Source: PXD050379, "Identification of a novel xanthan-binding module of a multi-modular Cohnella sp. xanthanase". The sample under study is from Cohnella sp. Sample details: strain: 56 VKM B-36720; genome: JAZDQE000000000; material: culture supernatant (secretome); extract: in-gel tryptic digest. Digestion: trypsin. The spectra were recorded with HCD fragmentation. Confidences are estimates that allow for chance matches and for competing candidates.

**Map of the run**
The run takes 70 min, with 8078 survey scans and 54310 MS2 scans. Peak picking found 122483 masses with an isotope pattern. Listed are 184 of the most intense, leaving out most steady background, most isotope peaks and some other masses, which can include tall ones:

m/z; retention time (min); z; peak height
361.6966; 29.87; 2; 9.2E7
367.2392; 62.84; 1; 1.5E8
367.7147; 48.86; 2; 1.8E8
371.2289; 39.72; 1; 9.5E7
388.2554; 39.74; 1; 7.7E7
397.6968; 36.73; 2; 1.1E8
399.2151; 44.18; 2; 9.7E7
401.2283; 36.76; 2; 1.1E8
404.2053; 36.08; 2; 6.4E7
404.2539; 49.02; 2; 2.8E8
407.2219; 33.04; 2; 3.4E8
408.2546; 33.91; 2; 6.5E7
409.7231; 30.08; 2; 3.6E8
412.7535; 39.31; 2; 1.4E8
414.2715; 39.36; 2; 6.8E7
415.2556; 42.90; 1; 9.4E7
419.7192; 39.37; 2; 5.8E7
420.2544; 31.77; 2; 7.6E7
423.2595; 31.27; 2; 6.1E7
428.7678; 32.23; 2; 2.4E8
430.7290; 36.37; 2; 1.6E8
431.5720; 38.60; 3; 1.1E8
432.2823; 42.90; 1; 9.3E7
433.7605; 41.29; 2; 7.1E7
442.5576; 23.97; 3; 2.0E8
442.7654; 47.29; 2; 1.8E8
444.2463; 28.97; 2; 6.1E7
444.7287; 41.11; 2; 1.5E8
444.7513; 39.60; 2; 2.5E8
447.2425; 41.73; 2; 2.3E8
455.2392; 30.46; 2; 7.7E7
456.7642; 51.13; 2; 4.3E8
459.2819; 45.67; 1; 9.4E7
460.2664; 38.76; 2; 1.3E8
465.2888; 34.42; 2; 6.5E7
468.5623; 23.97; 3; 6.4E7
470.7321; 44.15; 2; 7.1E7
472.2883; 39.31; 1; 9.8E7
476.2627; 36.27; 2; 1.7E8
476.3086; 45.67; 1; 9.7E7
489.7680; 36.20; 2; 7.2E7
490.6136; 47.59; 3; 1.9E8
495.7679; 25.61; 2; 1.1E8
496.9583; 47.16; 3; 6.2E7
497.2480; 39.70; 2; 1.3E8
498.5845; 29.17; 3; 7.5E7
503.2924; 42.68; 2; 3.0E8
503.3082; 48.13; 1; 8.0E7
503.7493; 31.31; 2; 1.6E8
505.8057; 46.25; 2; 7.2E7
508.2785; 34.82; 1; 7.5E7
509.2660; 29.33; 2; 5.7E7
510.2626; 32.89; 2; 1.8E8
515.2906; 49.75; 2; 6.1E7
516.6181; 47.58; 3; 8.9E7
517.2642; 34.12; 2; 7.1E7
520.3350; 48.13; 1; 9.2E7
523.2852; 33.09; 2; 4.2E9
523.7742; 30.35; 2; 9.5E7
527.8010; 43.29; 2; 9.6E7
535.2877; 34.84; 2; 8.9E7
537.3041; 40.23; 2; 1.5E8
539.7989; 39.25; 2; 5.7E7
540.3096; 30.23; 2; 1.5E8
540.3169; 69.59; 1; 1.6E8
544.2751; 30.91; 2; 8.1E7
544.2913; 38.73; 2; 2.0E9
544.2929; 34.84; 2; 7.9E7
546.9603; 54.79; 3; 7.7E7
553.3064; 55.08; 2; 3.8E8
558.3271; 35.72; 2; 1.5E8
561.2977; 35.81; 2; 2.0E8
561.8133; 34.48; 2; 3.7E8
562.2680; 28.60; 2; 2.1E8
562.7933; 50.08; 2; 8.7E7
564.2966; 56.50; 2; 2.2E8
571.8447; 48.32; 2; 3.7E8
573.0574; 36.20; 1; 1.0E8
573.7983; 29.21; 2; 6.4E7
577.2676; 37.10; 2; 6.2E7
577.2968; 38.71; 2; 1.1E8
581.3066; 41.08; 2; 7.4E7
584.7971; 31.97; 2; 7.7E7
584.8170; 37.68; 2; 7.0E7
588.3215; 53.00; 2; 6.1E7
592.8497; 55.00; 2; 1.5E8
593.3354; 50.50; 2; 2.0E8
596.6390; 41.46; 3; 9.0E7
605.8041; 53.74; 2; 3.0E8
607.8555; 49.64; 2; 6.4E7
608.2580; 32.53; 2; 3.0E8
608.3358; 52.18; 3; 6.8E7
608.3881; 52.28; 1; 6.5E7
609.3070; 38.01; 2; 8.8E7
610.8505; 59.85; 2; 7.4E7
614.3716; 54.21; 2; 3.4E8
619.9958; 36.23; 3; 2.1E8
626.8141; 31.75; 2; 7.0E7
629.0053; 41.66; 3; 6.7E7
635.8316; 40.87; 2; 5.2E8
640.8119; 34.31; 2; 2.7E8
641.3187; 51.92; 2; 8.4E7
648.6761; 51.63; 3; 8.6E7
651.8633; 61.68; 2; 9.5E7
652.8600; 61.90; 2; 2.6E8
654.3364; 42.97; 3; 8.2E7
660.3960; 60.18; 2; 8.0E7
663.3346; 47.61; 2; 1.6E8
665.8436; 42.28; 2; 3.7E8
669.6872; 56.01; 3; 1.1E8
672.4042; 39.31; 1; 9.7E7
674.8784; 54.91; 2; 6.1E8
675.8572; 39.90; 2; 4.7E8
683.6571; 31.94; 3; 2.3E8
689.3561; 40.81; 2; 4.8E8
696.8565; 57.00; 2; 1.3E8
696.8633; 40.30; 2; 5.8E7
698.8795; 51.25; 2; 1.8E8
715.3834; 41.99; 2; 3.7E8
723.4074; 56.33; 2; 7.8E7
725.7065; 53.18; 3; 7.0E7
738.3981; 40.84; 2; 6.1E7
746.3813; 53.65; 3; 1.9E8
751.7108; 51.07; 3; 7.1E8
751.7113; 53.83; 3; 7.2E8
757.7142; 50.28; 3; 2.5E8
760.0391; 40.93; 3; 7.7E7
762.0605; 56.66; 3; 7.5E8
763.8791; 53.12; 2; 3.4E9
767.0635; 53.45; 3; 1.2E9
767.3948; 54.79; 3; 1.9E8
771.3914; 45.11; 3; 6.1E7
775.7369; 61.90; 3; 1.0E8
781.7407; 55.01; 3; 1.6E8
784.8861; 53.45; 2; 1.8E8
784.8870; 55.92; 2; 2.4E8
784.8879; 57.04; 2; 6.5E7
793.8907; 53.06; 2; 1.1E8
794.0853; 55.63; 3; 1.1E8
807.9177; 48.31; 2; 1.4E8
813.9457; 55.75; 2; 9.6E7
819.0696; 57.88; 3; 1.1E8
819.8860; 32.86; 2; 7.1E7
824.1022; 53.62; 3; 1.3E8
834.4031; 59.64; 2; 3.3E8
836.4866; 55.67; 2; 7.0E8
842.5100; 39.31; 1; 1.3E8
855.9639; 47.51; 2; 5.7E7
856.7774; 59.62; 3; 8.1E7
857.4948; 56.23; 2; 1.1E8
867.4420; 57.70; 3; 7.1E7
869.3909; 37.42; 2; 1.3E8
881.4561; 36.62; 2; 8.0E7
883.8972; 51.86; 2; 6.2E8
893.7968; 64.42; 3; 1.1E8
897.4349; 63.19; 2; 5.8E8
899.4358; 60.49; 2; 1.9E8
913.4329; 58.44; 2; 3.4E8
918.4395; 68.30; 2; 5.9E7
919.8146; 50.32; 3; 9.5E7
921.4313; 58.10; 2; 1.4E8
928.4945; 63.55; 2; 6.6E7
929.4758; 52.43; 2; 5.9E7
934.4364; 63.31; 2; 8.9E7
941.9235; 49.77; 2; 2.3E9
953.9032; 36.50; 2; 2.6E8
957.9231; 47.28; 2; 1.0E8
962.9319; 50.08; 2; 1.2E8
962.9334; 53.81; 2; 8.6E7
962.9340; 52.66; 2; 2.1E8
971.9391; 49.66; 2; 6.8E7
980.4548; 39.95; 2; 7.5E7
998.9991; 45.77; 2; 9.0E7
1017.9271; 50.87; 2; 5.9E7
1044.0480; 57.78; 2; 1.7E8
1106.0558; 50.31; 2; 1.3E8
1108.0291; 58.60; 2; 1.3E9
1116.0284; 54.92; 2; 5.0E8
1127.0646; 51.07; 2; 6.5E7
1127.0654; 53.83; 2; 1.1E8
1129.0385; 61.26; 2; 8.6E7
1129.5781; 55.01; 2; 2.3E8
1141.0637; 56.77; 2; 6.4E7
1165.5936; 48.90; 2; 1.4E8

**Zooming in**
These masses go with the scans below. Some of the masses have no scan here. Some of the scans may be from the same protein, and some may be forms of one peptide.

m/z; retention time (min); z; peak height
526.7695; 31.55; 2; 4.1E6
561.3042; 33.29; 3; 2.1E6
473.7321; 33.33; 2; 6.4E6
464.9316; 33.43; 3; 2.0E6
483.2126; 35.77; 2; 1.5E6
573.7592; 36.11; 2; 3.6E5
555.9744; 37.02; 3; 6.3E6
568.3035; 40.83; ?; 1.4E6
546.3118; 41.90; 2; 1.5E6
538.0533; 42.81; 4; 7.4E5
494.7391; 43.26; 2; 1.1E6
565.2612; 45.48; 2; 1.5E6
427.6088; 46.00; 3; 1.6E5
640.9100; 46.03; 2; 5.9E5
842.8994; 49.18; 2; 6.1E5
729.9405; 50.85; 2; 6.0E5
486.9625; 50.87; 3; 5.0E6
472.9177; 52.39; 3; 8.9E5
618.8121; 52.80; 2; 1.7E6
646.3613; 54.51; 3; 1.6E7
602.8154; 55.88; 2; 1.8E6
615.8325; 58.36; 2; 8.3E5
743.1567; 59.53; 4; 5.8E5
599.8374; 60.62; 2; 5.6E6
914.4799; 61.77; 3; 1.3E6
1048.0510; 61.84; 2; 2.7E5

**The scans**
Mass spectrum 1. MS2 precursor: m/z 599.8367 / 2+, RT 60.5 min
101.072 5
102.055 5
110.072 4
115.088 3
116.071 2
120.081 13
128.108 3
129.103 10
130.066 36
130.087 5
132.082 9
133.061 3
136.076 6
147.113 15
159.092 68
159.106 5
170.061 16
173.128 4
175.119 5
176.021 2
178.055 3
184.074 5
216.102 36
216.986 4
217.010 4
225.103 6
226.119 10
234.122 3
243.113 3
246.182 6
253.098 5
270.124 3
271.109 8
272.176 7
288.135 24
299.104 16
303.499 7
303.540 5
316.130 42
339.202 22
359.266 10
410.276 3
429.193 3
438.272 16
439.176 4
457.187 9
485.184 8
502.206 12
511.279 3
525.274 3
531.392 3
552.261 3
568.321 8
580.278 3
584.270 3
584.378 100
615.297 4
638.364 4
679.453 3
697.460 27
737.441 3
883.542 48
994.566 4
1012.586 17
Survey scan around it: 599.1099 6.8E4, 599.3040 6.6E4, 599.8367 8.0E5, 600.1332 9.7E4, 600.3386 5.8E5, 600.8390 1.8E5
Peak labels:
147.113,y1+ +K
246.182,y2+ +V
359.266,y3+ +L
584.378,y5+ +PQ
697.460,y6+ +L
883.542,y7+ +W
1012.586,y8+ +E
316.130,b2+ +WE
502.206,b3+ +W
615.297,b4+ +L
129.103,y1-H2O+
130.087,y1-NH3+
994.566,y8-H2O+
288.135,a2+
226.119,internal PQ
339.202,internal LPQ
438.272,internal PQLV
101.072,imm. Q
102.055,imm. E
159.092,imm. W
ID: WEWLPQLVK - firm
Protein: Gfo/Idh/MocA family oxidoreductase (KB449_25270, A0ABT6TN53, Cohnella hashimotonis)

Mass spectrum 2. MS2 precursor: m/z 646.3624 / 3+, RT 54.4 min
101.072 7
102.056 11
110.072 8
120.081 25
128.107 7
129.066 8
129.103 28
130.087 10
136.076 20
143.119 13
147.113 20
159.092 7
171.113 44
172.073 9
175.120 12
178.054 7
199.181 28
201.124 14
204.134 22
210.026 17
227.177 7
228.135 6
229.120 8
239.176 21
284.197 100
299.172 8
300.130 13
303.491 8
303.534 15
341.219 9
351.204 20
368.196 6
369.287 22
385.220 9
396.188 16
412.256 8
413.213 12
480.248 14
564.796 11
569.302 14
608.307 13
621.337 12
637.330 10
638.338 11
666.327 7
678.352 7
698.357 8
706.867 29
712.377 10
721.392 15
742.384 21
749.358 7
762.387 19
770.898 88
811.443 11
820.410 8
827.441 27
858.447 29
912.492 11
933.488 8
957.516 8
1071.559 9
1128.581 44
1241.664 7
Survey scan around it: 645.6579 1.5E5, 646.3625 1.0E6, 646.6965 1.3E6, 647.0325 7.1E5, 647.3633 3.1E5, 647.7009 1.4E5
Peak labels:
147.113,y1+ +K
204.134,y2+ +G
351.204,y3+ +F
480.248,y4+ +E
608.307,y5+ +Q
721.392,y6+ +L
858.447,y7+ +H
957.516,y8+ +V
1071.559,y9+ +N
1128.581,y10+ +G
564.796,y10++
1241.664,y11+ +I
621.337,y11++
678.352,y12++ +N
706.867,y13++ +G
742.384,y14++ +A
770.898,y15++ +G
827.441,y16++ +I
912.492,y18++ +GL
171.113,b2+ +IG
284.197,b3+ +L
129.103,y1-H2O+
130.087,y1-NH3+
698.357,y13-NH3++
762.387,y15-NH3++
143.119,a2+
129.066,internal GA
172.073,internal GN
199.181,internal LI-CO
227.177,internal LI
228.135,internal NI
299.172,internal IGAG
300.130,internal GAGN
341.219,internal GLIG
101.072,imm. Q
102.056,imm. E
110.072,imm. H
120.081,imm. F
ID: IGLIGAGNIGNVHLQEFGK - firm
Protein: Gfo/Idh/MocA family oxidoreductase (KB449_25270, A0ABT6TN53, Cohnella hashimotonis)

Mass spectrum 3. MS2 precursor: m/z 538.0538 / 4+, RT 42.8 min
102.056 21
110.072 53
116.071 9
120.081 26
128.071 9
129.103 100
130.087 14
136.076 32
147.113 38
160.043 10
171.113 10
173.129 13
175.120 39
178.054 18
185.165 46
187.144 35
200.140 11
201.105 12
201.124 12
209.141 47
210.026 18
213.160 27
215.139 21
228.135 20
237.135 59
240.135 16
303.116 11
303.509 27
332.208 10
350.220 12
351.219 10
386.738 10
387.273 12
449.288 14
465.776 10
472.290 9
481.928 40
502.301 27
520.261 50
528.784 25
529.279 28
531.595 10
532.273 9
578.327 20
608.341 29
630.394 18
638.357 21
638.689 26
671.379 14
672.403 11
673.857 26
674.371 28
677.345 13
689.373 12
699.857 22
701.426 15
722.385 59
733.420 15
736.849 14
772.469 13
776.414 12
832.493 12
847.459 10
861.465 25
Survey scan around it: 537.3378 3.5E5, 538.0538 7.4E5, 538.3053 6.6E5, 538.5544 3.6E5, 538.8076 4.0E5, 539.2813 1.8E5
Peak labels:
175.120,y1+ +R
387.273,y3+ +IV
502.301,y4+ +D
630.394,y5+ +K
701.426,y6+ +A
351.219,y6++
772.469,y7+ +A
386.738,y7++
465.776,y9++ +SA
608.341,y12++ +GLD
673.857,y13++ +M
722.385,y14++ +P
481.928,y14+++
638.357,y18+++
671.379,y19+++ +V
237.135,b2+ +HV
350.220,b3+ +L
449.288,b4+ +V
578.327,b5+ +E
689.373,b13++
332.208,b3-H2O+
209.141,a2+
102.056,imm. E
110.072,imm. H
638.689,y18+++ iso1
ID: HVLVEKPMGLDSAAAKDIVR - firm
Protein: Gfo/Idh/MocA family oxidoreductase (KB449_25270, A0ABT6TN53, Cohnella hashimotonis)

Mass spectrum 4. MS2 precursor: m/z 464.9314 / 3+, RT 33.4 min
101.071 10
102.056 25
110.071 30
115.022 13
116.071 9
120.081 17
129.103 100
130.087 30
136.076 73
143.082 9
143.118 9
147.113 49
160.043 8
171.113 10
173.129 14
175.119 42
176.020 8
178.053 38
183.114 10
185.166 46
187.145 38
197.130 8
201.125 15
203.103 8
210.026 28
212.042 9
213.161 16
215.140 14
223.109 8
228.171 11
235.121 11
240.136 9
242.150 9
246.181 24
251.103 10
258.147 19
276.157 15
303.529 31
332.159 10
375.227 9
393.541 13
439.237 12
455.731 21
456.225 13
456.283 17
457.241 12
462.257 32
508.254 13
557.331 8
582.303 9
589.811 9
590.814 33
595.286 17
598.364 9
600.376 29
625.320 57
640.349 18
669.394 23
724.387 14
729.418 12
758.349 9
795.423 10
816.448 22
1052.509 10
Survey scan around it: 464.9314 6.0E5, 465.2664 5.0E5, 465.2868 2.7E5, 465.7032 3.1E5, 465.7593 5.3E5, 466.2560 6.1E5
Peak labels:
147.113,y1+ +K
276.157,y2+ +E
375.227,y3+ +V
462.257,y4+ +S
625.320,y5+ +Y
724.387,y6+ +V
795.423,y7+ +A
590.814,y10++ +KEQ
640.349,y11++ +V
213.161,b2+ +LV
598.364,b5+ +KEQ
669.394,b6+ +A
129.103,y1-H2O+
130.087,y1-NH3+
258.147,y2-H2O+
582.303,y10-NH3++
185.166,a2+
457.241,internal KEQA
101.071,imm. Q
102.056,imm. E
136.076,imm. Y
ID: LVKEQAVYSVEK - firm
Protein: Stalk domain-containing protein (KB449_14830, A0ABT6THQ3, Cohnella hashimotonis)

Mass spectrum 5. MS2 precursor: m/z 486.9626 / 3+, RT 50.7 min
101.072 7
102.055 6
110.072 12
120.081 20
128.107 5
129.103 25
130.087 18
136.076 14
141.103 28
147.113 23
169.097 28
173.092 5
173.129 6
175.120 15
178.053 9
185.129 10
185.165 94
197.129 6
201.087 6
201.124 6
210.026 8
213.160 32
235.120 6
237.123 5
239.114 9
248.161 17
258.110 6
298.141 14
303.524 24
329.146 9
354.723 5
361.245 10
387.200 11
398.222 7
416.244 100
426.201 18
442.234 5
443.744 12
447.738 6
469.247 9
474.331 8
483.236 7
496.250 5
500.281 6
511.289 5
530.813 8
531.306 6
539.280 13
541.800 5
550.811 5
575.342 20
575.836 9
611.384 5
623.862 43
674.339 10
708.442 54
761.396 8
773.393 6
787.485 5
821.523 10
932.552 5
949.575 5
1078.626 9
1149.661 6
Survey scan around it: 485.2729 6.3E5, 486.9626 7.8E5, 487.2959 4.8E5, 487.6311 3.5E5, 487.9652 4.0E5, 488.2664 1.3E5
Peak labels:
147.113,y1+ +K
248.161,y2+ +T
361.245,y3+ +L
474.331,y4+ +L
611.384,y5+ +H
708.442,y6+ +P
354.723,y6++
821.523,y7+ +L
949.575,y8+ +Q
1078.626,y9+ +E
1149.661,y10+ +A
575.342,y10++
623.862,y11++ +P
416.244,y11+++
213.160,b2+ +LV
129.103,y1-H2O+
130.087,y1-NH3+
932.552,y8-NH3+
530.813,y9-H2O++
531.306,y9-NH3++
185.165,a2+
141.103,internal PA-CO
169.097,internal PA
173.092,internal AE-CO
197.129,internal VP
201.087,internal AE
235.120,internal PH
258.110,internal EQ
298.141,internal PAE
329.146,internal AEQ
426.201,internal PAEQ
539.280,internal PAEQL
101.072,imm. Q
102.055,imm. E
110.072,imm. H
ID: LVPAEQLPHLLTK - firm
Protein: Stalk domain-containing protein (KB449_14830, A0ABT6THQ3, Cohnella hashimotonis)

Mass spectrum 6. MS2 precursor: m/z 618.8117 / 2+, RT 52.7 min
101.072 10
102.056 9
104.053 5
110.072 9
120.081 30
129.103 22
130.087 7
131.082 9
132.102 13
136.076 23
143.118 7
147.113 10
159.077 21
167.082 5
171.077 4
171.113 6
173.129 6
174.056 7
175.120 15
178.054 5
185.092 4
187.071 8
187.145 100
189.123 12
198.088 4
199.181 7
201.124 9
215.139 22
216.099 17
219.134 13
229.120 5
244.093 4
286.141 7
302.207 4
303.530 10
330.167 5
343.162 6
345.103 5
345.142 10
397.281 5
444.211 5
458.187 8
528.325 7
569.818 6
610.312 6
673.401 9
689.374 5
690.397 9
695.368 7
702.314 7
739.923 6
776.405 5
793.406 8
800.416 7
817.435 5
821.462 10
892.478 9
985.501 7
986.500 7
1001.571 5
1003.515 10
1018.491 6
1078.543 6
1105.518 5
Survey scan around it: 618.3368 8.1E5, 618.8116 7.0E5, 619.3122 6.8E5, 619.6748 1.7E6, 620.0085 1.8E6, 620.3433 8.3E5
Peak labels:
132.102,y1+ +L
219.134,y2+ +S
793.406,y6+
892.478,y7+ +V
1078.543,y9+ +GE
159.077,b2+ +TG
216.099,b3+ +G
345.142,b4+ +E
444.211,b5+ +V
800.416,b8+ +KLD
1018.491,b9+ +W(diox)
1105.518,b10+ +S
201.124,y2-H2O+
1003.515,y8-H2O+
198.088,b3-H2O+
131.082,a2+
244.093,internal GGE
286.141,internal GEV
343.162,internal GGEV
102.056,imm. E
ID: TGGEVKLDW(diox)SL - good
Protein: Gfo/Idh/MocA family oxidoreductase (KB449_25270, A0ABT6TN53, Cohnella hashimotonis)

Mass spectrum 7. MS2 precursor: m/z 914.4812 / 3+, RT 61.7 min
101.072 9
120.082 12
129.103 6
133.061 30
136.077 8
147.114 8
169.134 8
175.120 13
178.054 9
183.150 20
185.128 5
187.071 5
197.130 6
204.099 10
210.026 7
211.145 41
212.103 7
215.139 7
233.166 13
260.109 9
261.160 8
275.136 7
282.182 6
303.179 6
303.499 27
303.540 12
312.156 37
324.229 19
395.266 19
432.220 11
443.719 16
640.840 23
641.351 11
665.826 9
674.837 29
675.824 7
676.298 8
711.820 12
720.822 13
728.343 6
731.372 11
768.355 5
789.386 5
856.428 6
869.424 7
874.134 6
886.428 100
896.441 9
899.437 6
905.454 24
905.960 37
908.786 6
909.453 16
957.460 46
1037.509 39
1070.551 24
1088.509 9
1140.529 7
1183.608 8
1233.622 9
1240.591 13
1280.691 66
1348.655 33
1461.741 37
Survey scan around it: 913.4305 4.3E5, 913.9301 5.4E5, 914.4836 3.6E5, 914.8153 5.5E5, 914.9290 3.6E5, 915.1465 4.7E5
Peak labels:
175.120,y1+ +R
303.179,y3+ +GA
432.220,y4+ +E
676.298,y6+ +ED
789.386,y7+ +I
886.428,y8+ +P
443.719,y8++
957.460,y9+ +A
1070.551,y10+ +I
1280.691,y12+ +PL
640.840,y12++
261.160,b2+ +FL
909.453,b7+
1037.509,b8+ +Q
1233.622,b10+ +PV
1348.655,b11+ +D
674.837,b11++
1461.741,b12+ +I
731.372,b12++
665.826,b11-H2O++
233.166,a2+
169.134,internal PV-CO
183.150,internal IP-CO
185.128,internal IA
187.071,internal EG
197.130,internal PV
211.145,internal IP
215.139,internal LT
282.182,internal IAP
312.156,internal PVD
324.229,internal IPL
395.266,internal PLIA
101.072,imm. Q
120.082,imm. F
ID: FLTERFDQPVDIPLIAPIEDEGAR - firm
Protein: Gfo/Idh/MocA family oxidoreductase (KB449_25270, A0ABT6TN53, Cohnella hashimotonis)

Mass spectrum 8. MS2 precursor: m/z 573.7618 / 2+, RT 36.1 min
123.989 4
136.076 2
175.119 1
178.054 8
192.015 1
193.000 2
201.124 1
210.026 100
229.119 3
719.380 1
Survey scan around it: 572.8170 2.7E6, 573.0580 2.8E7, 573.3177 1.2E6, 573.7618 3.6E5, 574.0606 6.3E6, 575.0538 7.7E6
Peak labels:
175.119,y1+ +R
136.076,imm. Y
ID: AGYDAM(ox)QAFR selected as M+1 - speculative
Protein: Extracellular solute-binding protein (KB449_06045, A0ABT6TDU5, Cohnella hashimotonis), if the peptide is right

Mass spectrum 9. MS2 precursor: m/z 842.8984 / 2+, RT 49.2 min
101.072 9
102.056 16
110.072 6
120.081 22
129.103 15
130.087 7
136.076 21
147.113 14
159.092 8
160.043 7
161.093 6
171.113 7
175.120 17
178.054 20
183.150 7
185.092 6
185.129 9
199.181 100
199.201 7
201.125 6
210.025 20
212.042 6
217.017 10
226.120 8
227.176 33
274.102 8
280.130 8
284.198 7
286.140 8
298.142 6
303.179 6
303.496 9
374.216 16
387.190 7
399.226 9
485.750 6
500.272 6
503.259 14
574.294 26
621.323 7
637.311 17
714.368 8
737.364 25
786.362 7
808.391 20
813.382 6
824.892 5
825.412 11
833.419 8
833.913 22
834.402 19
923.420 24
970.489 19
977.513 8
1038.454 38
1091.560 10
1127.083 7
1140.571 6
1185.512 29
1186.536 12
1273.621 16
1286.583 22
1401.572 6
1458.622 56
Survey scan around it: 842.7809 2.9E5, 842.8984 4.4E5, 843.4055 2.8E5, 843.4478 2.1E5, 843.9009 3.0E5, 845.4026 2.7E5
Peak labels:
175.120,y1+ +R
303.179,y2+ +Q
374.216,y3+ +A
503.259,y4+ +E
574.294,y5+ +A
737.364,y6+ +Y
808.391,y7+ +A
923.420,y8+ +D
1038.454,y9+ +D
1185.512,y10+ +F
1286.583,y11+ +T
1458.622,y13+ +GD
786.362,y14++ +I
227.176,b2+ +LI
284.198,b3+ +G
399.226,b4+ +D
500.272,b5+ +T
199.181,a2+
171.113,internal IG
274.102,internal GDT
286.140,internal IGD
387.190,internal IGDT
101.072,imm. Q
102.056,imm. E
120.081,imm. F
136.076,imm. Y
ID: LIGDTFDDAYAEAQR - firm
Protein: L-threonine dehydratase (ilvA, A0ABT6TPM2, Cohnella hashimotonis)

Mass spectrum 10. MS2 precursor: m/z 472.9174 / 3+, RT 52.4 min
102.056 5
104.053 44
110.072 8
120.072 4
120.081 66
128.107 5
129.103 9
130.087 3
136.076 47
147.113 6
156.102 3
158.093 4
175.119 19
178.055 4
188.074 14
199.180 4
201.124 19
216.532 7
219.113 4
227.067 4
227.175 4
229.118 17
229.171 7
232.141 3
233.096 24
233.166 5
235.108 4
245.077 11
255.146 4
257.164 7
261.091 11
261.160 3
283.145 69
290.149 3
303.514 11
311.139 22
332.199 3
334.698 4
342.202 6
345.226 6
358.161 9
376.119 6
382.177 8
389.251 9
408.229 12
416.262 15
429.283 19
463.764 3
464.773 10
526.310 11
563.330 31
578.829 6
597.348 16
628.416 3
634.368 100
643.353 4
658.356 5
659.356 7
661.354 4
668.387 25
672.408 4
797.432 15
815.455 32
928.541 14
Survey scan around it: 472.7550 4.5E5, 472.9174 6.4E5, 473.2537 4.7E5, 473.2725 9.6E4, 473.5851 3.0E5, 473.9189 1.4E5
Peak labels:
175.119,y1+ +R
389.251,y3+ +TL
526.310,y4+ +H
597.348,y5+ +A
668.387,y6+ +A
334.698,y6++
815.455,y7+ +F
408.229,y7++
928.541,y8+ +L
464.773,y8++
578.829,y10++ +DI
643.353,y11++ +E
261.091,b2+ +ME
376.119,b3+ +D
158.093,y1-NH3+
255.146,y4-NH3++
233.096,a2+
290.149,internal FAA
332.199,internal LFA
342.202,internal DIL
358.161,internal EDI
102.056,imm. E
104.053,imm. M
110.072,imm. H
120.081,imm. F
ID: MEDILFAAHTLR - firm
Protein: L-threonine dehydratase (ilvA, A0ABT6TPM2, Cohnella hashimotonis)

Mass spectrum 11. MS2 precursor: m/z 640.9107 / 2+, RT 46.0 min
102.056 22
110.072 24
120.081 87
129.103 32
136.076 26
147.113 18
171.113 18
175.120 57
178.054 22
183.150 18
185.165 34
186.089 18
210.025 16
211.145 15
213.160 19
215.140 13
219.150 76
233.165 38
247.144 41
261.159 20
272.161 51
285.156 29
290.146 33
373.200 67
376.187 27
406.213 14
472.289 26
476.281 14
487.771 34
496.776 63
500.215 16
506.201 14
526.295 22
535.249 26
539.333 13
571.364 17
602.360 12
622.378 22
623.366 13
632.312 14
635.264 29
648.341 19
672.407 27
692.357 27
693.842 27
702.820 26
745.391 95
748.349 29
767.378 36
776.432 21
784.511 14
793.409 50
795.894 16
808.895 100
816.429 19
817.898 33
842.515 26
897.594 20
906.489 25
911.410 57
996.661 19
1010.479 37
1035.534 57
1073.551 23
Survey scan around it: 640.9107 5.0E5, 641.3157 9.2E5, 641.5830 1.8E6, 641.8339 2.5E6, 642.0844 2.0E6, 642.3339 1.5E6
Peak labels:
175.120,y1+ +R
784.511,y7+
897.594,y8+ +L
996.661,y9+ +V
186.089,b2+ +NA
285.156,b3+ +V
ID: NAVVLTIGKPLR - good
Protein: DUF624 domain-containing protein (KB449_08105, A0ABT6TDP1, Cohnella hashimotonis)

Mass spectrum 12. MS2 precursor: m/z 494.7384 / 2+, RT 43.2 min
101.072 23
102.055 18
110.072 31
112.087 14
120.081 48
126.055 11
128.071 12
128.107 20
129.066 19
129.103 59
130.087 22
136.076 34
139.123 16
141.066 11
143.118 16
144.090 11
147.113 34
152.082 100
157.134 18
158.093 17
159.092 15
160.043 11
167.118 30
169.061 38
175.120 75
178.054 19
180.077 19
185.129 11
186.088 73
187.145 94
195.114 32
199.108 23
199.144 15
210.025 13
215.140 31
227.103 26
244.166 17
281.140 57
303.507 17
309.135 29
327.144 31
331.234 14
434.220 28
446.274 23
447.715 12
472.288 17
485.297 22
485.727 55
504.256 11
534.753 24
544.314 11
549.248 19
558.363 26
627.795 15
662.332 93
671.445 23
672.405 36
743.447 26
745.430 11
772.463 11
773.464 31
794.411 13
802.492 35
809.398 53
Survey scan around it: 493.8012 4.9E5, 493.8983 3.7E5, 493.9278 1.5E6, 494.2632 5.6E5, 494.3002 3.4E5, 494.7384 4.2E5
Peak labels:
175.120,y1+ +R
434.220,y3+ +C(cam)V
549.248,y4+ +D
662.332,y5+ +L
809.398,y6+ +F
180.077,b1+ +(ac)-H
327.144,b2+ +F
158.093,y1-NH3+
309.135,b2-H2O+
152.082,a1+
110.072,imm. H
112.087,imm. R-NH3
120.081,imm. F
ID: (ac)-HFLDC(cam)VR - good
Protein: a variant or close relative of Gfo/Idh/MocA family oxidoreductase (KB449_25270, A0ABT6TN53, Cohnella hashimotonis)

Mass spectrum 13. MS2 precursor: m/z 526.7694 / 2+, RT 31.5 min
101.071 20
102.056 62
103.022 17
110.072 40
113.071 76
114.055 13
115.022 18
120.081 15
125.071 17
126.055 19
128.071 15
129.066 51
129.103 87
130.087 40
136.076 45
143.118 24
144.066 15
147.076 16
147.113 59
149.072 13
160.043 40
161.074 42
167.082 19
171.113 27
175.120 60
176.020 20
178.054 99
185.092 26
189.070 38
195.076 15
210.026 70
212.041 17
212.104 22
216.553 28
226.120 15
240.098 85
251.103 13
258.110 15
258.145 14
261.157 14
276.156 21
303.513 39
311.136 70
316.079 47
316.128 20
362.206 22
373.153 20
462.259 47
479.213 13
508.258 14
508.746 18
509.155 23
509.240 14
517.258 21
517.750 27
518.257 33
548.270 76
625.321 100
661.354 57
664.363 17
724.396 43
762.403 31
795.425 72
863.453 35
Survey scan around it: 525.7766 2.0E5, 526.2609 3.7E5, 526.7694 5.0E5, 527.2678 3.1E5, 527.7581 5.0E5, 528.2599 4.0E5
Compared with scan 4, this peptide measures about 340.25 Da lighter. Recurring here: scan 4's y1+, y2+, y4+, y5+, y6+ and y7+. Moved by the same mass: scan 4's b5+ to 258.110 (b2+ here).
Peak labels:
147.113,y1+ +K
276.156,y2+ +E
462.259,y4+ +SV
625.321,y5+ +Y
724.396,y6+ +V
795.425,y7+ +A
258.110,b2+ +EQ
129.103,y1-H2O+
130.087,y1-NH3+
258.145,y2-H2O+
240.098,b2-H2O+
311.136,b3-H2O+
102.056,a1+
518.257,p-NH3++
479.213,internal YSVE
101.071,imm. Q
136.076,imm. Y
ID: EQAVYSVEK - firm
Protein: Stalk domain-containing protein (KB449_14830, A0ABT6THQ3, Cohnella hashimotonis)

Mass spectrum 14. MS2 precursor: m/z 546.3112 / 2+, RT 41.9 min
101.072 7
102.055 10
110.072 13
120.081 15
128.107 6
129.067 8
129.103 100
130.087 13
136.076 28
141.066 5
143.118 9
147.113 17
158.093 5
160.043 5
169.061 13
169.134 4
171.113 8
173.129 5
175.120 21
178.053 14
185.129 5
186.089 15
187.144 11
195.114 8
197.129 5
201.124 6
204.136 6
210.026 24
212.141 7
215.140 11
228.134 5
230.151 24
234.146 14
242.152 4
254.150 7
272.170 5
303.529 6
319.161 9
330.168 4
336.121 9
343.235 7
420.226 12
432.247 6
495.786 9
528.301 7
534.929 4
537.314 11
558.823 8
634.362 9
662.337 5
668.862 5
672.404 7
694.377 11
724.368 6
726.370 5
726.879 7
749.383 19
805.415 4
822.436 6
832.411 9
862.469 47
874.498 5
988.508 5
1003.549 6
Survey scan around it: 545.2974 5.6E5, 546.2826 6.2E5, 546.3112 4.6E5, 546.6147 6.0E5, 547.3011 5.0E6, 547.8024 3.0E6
Peak labels:
147.113,y1+ +K
234.146,y2+ +S
420.226,y3+ +W
634.362,y5+ +TL
749.383,y6+ +D
862.469,y7+ +I
495.786,y8++ +K
230.151,b2+ +TK
343.235,b3+ +I
129.103,y1-H2O+
130.087,y1-NH3+
212.141,b2-H2O+
330.168,internal IDT
ID: TKIDTLWSK - firm
Protein: Extracellular solute-binding protein (KB449_06045, A0ABT6TDU5, Cohnella hashimotonis)
Another precursor seems to contribute: ASIQYVIDGK, 2+, precursor 547.30. Ions: y2+ 204.136, y3+ 319.161, y4+ 432.247, y6+ 694.377, y7+ 822.436

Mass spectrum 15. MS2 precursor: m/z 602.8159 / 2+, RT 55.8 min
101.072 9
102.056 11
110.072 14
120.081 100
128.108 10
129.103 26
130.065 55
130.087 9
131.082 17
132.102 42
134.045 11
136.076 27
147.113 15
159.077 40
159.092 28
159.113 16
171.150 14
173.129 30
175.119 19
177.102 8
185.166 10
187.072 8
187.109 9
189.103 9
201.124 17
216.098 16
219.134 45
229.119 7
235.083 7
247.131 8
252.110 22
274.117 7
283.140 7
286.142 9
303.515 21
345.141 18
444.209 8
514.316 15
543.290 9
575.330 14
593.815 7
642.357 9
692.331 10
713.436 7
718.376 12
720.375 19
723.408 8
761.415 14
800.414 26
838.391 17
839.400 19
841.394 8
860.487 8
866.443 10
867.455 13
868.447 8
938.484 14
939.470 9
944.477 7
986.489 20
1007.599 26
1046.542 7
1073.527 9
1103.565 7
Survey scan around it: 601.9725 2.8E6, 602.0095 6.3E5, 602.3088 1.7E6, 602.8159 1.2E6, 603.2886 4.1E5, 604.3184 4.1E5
Compared with scan 6, this peptide measures about 31.99 Da lighter. The peaks in common include that scan's b2+, b3+, b4+, b5+, b8+, y1+ and y2+. Moved by the same mass: scan 6's b9+ to 986.489, b10+ to 1073.527, y6+ to 761.415, y7+ to 860.487, y9+ to 1046.542.
Peak labels:
132.102,y1+ +L
219.134,y2+ +S
761.415,y6+
860.487,y7+ +V
1046.542,y9+ +GE
1103.565,y10+ +G
159.077,b2+ +TG
216.098,b3+ +G
345.141,b4+ +E
444.209,b5+ +V
800.414,b8+ +KLD
986.489,b9+ +W
1073.527,b10+ +S
201.124,y2-H2O+
543.290,y10-H2O++
131.082,a2+
286.142,internal GEV
102.056,imm. E
159.092,imm. W
ID: TGGEVKLDWSL - firm
Protein: Gfo/Idh/MocA family oxidoreductase (KB449_25270, A0ABT6TN53, Cohnella hashimotonis)

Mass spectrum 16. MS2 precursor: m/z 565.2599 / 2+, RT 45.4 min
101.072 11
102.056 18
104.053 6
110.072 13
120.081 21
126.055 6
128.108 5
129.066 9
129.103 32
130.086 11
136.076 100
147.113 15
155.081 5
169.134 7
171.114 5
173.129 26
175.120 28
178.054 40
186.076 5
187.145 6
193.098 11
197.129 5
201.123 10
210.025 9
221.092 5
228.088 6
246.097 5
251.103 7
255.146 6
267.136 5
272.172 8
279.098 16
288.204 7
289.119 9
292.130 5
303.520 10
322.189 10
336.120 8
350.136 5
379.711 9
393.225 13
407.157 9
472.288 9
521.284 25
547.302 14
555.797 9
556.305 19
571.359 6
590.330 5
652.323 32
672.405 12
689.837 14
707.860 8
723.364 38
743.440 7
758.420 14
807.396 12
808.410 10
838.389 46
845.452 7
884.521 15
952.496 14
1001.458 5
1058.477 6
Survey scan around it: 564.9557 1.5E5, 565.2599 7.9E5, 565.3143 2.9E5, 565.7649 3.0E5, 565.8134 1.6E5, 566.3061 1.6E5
Peak labels:
175.120,y1+ +R
322.189,y2+ +F
393.225,y3+ +A
521.284,y4+ +Q
652.323,y5+ +M
723.364,y6+ +A
838.389,y7+ +D
1001.458,y8+ +Y
1058.477,y9+ +G
129.066,b2+ +AG
292.130,b3+ +Y
407.157,b4+ +D
101.072,a2+
193.098,internal GY-CO
221.092,internal GY
251.103,internal YD-CO
279.098,internal YD
336.120,internal GYD
350.136,internal YDA
104.053,imm. M
120.081,imm. F
136.076,imm. Y
ID: AGYDAMQAFR - firm
Protein: Extracellular solute-binding protein (KB449_06045, A0ABT6TDU5, Cohnella hashimotonis)

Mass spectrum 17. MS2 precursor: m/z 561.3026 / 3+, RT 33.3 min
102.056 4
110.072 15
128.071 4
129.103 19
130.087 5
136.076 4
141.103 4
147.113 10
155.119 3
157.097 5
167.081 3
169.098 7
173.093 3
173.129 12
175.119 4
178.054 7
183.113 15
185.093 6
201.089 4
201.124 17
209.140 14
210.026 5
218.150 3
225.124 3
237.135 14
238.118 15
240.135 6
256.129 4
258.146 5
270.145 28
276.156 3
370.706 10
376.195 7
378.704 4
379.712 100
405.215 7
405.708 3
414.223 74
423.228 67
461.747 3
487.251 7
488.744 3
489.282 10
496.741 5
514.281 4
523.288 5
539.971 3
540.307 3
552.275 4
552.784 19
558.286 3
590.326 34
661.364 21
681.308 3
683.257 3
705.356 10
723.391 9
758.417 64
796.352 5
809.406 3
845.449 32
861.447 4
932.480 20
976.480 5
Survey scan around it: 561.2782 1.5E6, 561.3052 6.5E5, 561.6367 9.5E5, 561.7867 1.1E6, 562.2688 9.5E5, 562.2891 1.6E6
Peak labels:
147.113,y1+ +K
218.150,y2+ +A
976.480,y10+
488.744,y10++
552.784,y11++ +K
723.391,y14++ +LVE
237.135,b2+ +HV
129.103,y1-H2O+
130.087,y1-NH3+
201.124,y2-NH3+
209.140,a2+
539.971,p-CH4SO+++
102.056,imm. E
110.072,imm. H
540.307,p-CH4SO+++ iso1
ID: HVLVEKPM(ox)GLDSAAAK - good
Protein: Gfo/Idh/MocA family oxidoreductase (KB449_25270, A0ABT6TN53, Cohnella hashimotonis)

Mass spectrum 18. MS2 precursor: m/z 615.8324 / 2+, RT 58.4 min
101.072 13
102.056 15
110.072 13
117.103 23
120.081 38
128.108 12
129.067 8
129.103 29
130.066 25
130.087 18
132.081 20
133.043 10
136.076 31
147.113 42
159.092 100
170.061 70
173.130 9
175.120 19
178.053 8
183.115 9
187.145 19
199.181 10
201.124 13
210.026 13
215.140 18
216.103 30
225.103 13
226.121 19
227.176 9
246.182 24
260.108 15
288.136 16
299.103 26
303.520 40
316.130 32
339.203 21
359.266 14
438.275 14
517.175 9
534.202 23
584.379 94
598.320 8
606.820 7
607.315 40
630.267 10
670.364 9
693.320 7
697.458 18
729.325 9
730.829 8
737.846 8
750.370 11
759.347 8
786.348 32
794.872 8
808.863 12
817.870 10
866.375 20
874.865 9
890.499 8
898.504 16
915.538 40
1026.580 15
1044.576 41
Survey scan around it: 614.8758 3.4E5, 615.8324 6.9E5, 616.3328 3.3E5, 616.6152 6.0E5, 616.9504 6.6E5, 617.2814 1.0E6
Against scan 1, the neutral mass is about 31.99 Da heavier. Recurring here: that scan's b2+, y1+, y2+, y3+, y5+ and y6+. Shifted by that mass: that scan's b3+ to 534.202, y7+ to 915.538, y8+ to 1044.576.
Peak labels:
147.113,y1+ +K
246.182,y2+ +V
359.266,y3+ +L
584.379,y5+ +PQ
697.458,y6+ +L
915.538,y7+ +W(diox)
1044.576,y8+ +E
316.130,b2+ +WE
534.202,b3+ +W(diox)
129.103,y1-H2O+
130.087,y1-NH3+
898.504,y7-NH3+
288.136,a2+
606.820,p-H2O++
607.315,p-NH3++
226.121,internal PQ
339.203,internal LPQ
438.275,internal PQLV
101.072,imm. Q
102.056,imm. E
159.092,imm. W
ID: WEW(diox)LPQLVK - good
Protein: Gfo/Idh/MocA family oxidoreductase (KB449_25270, A0ABT6TN53, Cohnella hashimotonis)

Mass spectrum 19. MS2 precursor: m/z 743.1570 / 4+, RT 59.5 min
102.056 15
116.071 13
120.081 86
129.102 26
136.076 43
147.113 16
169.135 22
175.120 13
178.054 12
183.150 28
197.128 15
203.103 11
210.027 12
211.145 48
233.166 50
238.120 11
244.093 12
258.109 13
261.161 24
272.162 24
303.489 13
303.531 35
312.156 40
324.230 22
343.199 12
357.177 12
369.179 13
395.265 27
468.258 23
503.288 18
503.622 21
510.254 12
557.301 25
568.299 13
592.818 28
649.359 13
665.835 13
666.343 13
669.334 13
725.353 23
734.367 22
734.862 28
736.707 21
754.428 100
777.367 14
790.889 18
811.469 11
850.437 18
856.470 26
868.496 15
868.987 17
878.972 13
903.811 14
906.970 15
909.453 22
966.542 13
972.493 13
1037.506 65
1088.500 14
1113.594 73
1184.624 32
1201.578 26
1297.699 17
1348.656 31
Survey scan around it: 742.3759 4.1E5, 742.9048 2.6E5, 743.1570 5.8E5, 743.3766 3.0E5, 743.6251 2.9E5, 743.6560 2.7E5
Peak labels:
147.113,y1+ +K
1113.594,y10+
557.301,y10++
1184.624,y11+ +A
592.818,y11++
1297.699,y12+ +I
649.359,y12++
754.428,y14++ +PL
503.288,y14+++
868.496,y16++ +DI
966.542,y18++ +PV
261.161,b2+ +FL
909.453,b7+
1037.506,b8+ +Q
1348.656,b11+ +PVD
129.102,y1-H2O+
510.254,b8-H2O++
665.835,b11-H2O++
233.166,a2+
169.135,internal PV-CO
183.150,internal IP-CO
197.128,internal PV
211.145,internal IP
244.093,internal DQ
258.109,internal EGA
312.156,internal PVD
324.230,internal IPL
395.265,internal PLIA
102.056,imm. E
120.081,imm. F
503.622,y14+++ iso1
666.343,b11-H2O++ iso1
ID: FLTERFDQPVDIPLIAPIEDEGARVK selected as M+1 - good
Protein: Gfo/Idh/MocA family oxidoreductase (KB449_25270, A0ABT6TN53, Cohnella hashimotonis)

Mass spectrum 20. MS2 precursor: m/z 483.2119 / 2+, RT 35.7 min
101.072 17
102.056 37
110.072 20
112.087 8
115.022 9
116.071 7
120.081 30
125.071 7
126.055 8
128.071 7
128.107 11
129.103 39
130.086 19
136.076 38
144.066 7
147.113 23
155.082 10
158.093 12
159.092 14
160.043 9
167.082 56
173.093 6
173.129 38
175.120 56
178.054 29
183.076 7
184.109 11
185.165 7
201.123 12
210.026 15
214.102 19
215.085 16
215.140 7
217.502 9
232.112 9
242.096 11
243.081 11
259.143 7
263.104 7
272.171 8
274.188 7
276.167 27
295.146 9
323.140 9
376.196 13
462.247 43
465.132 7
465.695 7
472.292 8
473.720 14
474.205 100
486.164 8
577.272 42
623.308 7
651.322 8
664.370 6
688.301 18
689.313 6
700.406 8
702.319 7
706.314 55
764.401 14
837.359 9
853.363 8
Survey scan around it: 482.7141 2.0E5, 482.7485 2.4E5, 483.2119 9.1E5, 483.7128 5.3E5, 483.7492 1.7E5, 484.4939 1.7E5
Peak labels:
175.120,y1+ +R
276.167,y2+ +T
462.247,y3+ +W
577.272,y4+ +D
706.314,y5+ +E
837.359,y6+ +M
158.093,y1-NH3+
259.143,y2-NH3+
688.301,y5-H2O+
242.096,b2-H2O+
243.081,b2-NH3+
486.164,b4-H2O+
101.072,a1+
232.112,a2+
474.205,p-H2O++
102.056,imm. E
112.087,imm. R-NH3
159.092,imm. W
ID: QMEDWTR - firm
Protein: Extracellular solute-binding protein (KB449_06045, A0ABT6TDU5, Cohnella hashimotonis)

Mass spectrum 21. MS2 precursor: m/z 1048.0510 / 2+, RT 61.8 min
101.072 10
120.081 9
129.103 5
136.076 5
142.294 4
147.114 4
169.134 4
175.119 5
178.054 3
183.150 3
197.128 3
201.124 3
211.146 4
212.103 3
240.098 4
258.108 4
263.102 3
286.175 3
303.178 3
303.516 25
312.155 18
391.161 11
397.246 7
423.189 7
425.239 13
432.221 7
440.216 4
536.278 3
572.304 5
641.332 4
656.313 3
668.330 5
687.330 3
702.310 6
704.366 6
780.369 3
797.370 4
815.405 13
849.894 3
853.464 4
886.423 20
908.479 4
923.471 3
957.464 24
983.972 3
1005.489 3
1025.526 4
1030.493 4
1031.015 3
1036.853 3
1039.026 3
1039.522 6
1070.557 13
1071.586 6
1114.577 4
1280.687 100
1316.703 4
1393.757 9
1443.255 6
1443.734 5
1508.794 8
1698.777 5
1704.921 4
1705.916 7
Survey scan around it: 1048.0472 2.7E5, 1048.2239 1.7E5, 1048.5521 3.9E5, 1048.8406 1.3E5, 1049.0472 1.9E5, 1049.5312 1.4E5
Compared with scan 7, the neutral mass is about 646.33 Da lighter. The peaks in common include scan 7's y1+, y3+, y4+, y8+, y9+, y10+ and y12+. Shifted by that mass: that scan's b11+ to 702.310 (b6+ here), b12+ to 815.405 (b7+ here).
Peak labels:
175.119,y1+ +R
303.178,y3+ +GA
432.221,y4+ +E
886.423,y8+
957.464,y9+ +A
1070.557,y10+ +I
1280.687,y12+ +PL
1393.757,y13+ +I
1508.794,y14+ +D
1704.921,y16+ +PV
263.102,b2+ +FD
391.161,b3+ +Q
702.310,b6+ +PVD
815.405,b7+ +I
1025.526,b9+ +PL
908.479,y17-NH3++
1039.026,p-H2O++
1039.522,p-NH3++
169.134,internal PV-CO
183.150,internal IP-CO
197.128,internal PV
211.146,internal IP
240.098,internal EGA-H2O
258.108,internal EGA
312.155,internal PVD
425.239,internal PVDI
440.216,internal DQPV
101.072,imm. Q
120.081,imm. F
1705.916,y16+ iso1
ID: FDQPVDIPLIAPIEDEGAR - good
Protein: Gfo/Idh/MocA family oxidoreductase (KB449_25270, A0ABT6TN53, Cohnella hashimotonis)

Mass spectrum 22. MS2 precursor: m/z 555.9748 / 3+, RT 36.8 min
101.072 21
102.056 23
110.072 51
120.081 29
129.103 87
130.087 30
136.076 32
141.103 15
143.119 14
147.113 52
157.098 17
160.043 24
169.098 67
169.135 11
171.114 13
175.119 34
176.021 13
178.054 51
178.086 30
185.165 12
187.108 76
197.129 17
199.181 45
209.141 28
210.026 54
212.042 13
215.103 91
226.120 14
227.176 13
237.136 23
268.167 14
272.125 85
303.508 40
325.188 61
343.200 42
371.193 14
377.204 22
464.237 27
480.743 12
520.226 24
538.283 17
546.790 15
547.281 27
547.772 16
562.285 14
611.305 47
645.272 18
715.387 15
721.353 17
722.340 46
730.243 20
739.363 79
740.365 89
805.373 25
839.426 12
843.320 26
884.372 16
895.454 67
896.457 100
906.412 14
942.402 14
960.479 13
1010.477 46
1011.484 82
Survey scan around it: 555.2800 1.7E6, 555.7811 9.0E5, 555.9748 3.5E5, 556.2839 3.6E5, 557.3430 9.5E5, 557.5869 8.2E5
Against scan 17, the neutral mass is about 15.98 Da lighter. Shared peaks include scan 17's b2+ and y1+. Moved by the same mass, divided by the ion's charge: that scan's y10+ to 960.479, y10++ to 480.743, y14++ to 715.387.
Peak labels:
147.113,y1+ +K
562.285,y6+
960.479,y10+
480.743,y10++
715.387,y14++
237.136,b2+ +HV
129.103,y1-H2O+
130.087,y1-NH3+
343.200,y4-NH3+
209.141,a2+
102.056,imm. E
110.072,imm. H
ID: HVLVEKPMGLDSAAAK - good
Protein: Gfo/Idh/MocA family oxidoreductase (KB449_25270, A0ABT6TN53, Cohnella hashimotonis)

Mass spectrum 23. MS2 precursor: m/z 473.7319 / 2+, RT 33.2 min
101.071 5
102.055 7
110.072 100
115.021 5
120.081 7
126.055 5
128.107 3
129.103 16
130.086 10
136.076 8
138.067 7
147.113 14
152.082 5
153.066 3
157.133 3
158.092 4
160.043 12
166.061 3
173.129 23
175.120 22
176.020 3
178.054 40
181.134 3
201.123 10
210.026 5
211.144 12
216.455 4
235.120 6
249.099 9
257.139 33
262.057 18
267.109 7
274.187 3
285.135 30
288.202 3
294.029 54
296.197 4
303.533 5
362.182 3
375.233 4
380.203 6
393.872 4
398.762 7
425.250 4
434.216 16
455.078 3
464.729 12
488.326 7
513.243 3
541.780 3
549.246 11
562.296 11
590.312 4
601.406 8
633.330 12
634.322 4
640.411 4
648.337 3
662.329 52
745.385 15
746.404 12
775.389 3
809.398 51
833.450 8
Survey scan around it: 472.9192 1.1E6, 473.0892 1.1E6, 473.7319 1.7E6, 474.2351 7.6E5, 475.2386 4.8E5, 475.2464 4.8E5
Compared with scan 12, the neutral mass is about 42.01 Da lighter. The peaks in common include scan 12's y1+, y3+, y4+, y5+ and y6+. Moved by the same mass: that scan's b2+ to 285.135.
Peak labels:
175.120,y1+ +R
274.187,y2+ +V
434.216,y3+ +C(cam)
549.246,y4+ +D
662.329,y5+ +L
809.398,y6+ +F
285.135,b2+ +HF
513.243,b4+ +LD
158.092,y1-NH3+
257.139,a2+
464.729,p-H2O++
110.072,imm. H
120.081,imm. F
ID: HFLDC(cam)VR - firm
Protein: a variant or close relative of Gfo/Idh/MocA family oxidoreductase (KB449_25270, A0ABT6TN53, Cohnella hashimotonis)

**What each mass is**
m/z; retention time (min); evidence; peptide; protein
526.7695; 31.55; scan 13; EQAVYSVEK; Stalk domain-containing protein (A0ABT6THQ3)
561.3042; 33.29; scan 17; HVLVEKPM(ox)GLDSAAAK; Gfo/Idh/MocA family oxidoreductase (A0ABT6TN53)
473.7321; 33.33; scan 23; HFLDC(cam)VR; a variant or close relative of Gfo/Idh/MocA family oxidoreductase (A0ABT6TN53)
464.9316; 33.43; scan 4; LVKEQAVYSVEK; Stalk domain-containing protein (A0ABT6THQ3)
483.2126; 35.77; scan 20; QMEDWTR; Extracellular solute-binding protein (A0ABT6TDU5)
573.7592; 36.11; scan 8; AGYDAM(ox)QAFR selected as M+1 (only a guess); Extracellular solute-binding protein (A0ABT6TDU5), if the peptide is right
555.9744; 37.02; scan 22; HVLVEKPMGLDSAAAK; Gfo/Idh/MocA family oxidoreductase (A0ABT6TN53)
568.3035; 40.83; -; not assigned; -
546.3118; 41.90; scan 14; TKIDTLWSK; Extracellular solute-binding protein (A0ABT6TDU5)
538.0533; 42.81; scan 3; HVLVEKPMGLDSAAAKDIVR; Gfo/Idh/MocA family oxidoreductase (A0ABT6TN53)
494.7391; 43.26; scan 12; (ac)-HFLDC(cam)VR; a variant or close relative of Gfo/Idh/MocA family oxidoreductase (A0ABT6TN53)
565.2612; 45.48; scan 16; AGYDAMQAFR; Extracellular solute-binding protein (A0ABT6TDU5)
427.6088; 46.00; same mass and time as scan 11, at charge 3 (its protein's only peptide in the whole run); NAVVLTIGKPLR; DUF624 domain-containing protein (A0ABT6TDP1) (rests on one peptide)
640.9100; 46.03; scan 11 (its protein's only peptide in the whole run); NAVVLTIGKPLR; DUF624 domain-containing protein (A0ABT6TDP1) (rests on one peptide)
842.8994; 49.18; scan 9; LIGDTFDDAYAEAQR; ilvA
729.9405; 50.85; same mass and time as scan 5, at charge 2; LVPAEQLPHLLTK; Stalk domain-containing protein (A0ABT6THQ3)
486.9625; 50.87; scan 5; LVPAEQLPHLLTK; Stalk domain-containing protein (A0ABT6THQ3)
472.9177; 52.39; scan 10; MEDILFAAHTLR; ilvA
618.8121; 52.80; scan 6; TGGEVKLDW(diox)SL; Gfo/Idh/MocA family oxidoreductase (A0ABT6TN53)
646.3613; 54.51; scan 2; IGLIGAGNIGNVHLQEFGK; Gfo/Idh/MocA family oxidoreductase (A0ABT6TN53)
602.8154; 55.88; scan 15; TGGEVKLDWSL; Gfo/Idh/MocA family oxidoreductase (A0ABT6TN53)
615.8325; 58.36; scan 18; WEW(diox)LPQLVK; Gfo/Idh/MocA family oxidoreductase (A0ABT6TN53)
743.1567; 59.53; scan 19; FLTERFDQPVDIPLIAPIEDEGARVK selected as M+1; Gfo/Idh/MocA family oxidoreductase (A0ABT6TN53)
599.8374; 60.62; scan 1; WEWLPQLVK; Gfo/Idh/MocA family oxidoreductase (A0ABT6TN53)
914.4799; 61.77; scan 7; FLTERFDQPVDIPLIAPIEDEGAR; Gfo/Idh/MocA family oxidoreductase (A0ABT6TN53)
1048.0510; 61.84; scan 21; FDQPVDIPLIAPIEDEGAR; Gfo/Idh/MocA family oxidoreductase (A0ABT6TN53)

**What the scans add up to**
- Scans 1, 2, 3, 6, 7, 12, 15, 17, 18, 19, 21, 22 and 23: 9 peptides of Gfo/Idh/MocA family oxidoreductase (KB449_25270, A0ABT6TN53, Cohnella hashimotonis) or of its close relatives.
- Scans 4, 5 and 13: 3 peptides of Stalk domain-containing protein (KB449_14830, A0ABT6THQ3, Cohnella hashimotonis). These scans cover residues 182-193 and 284-296 of its 367 residues.
- Scans 9 and 10: 2 peptides of L-threonine dehydratase (ilvA, A0ABT6TPM2, Cohnella hashimotonis). These scans cover residues 1-12 and 119-133 of its 410 residues.
- Scans 14, 16 and 20: 3 peptides of Extracellular solute-binding protein (KB449_06045, A0ABT6TDU5, Cohnella hashimotonis). These scans cover residues 486-492, 517-525 and 553-562 of its 578 residues. Scan 8 may belong here too.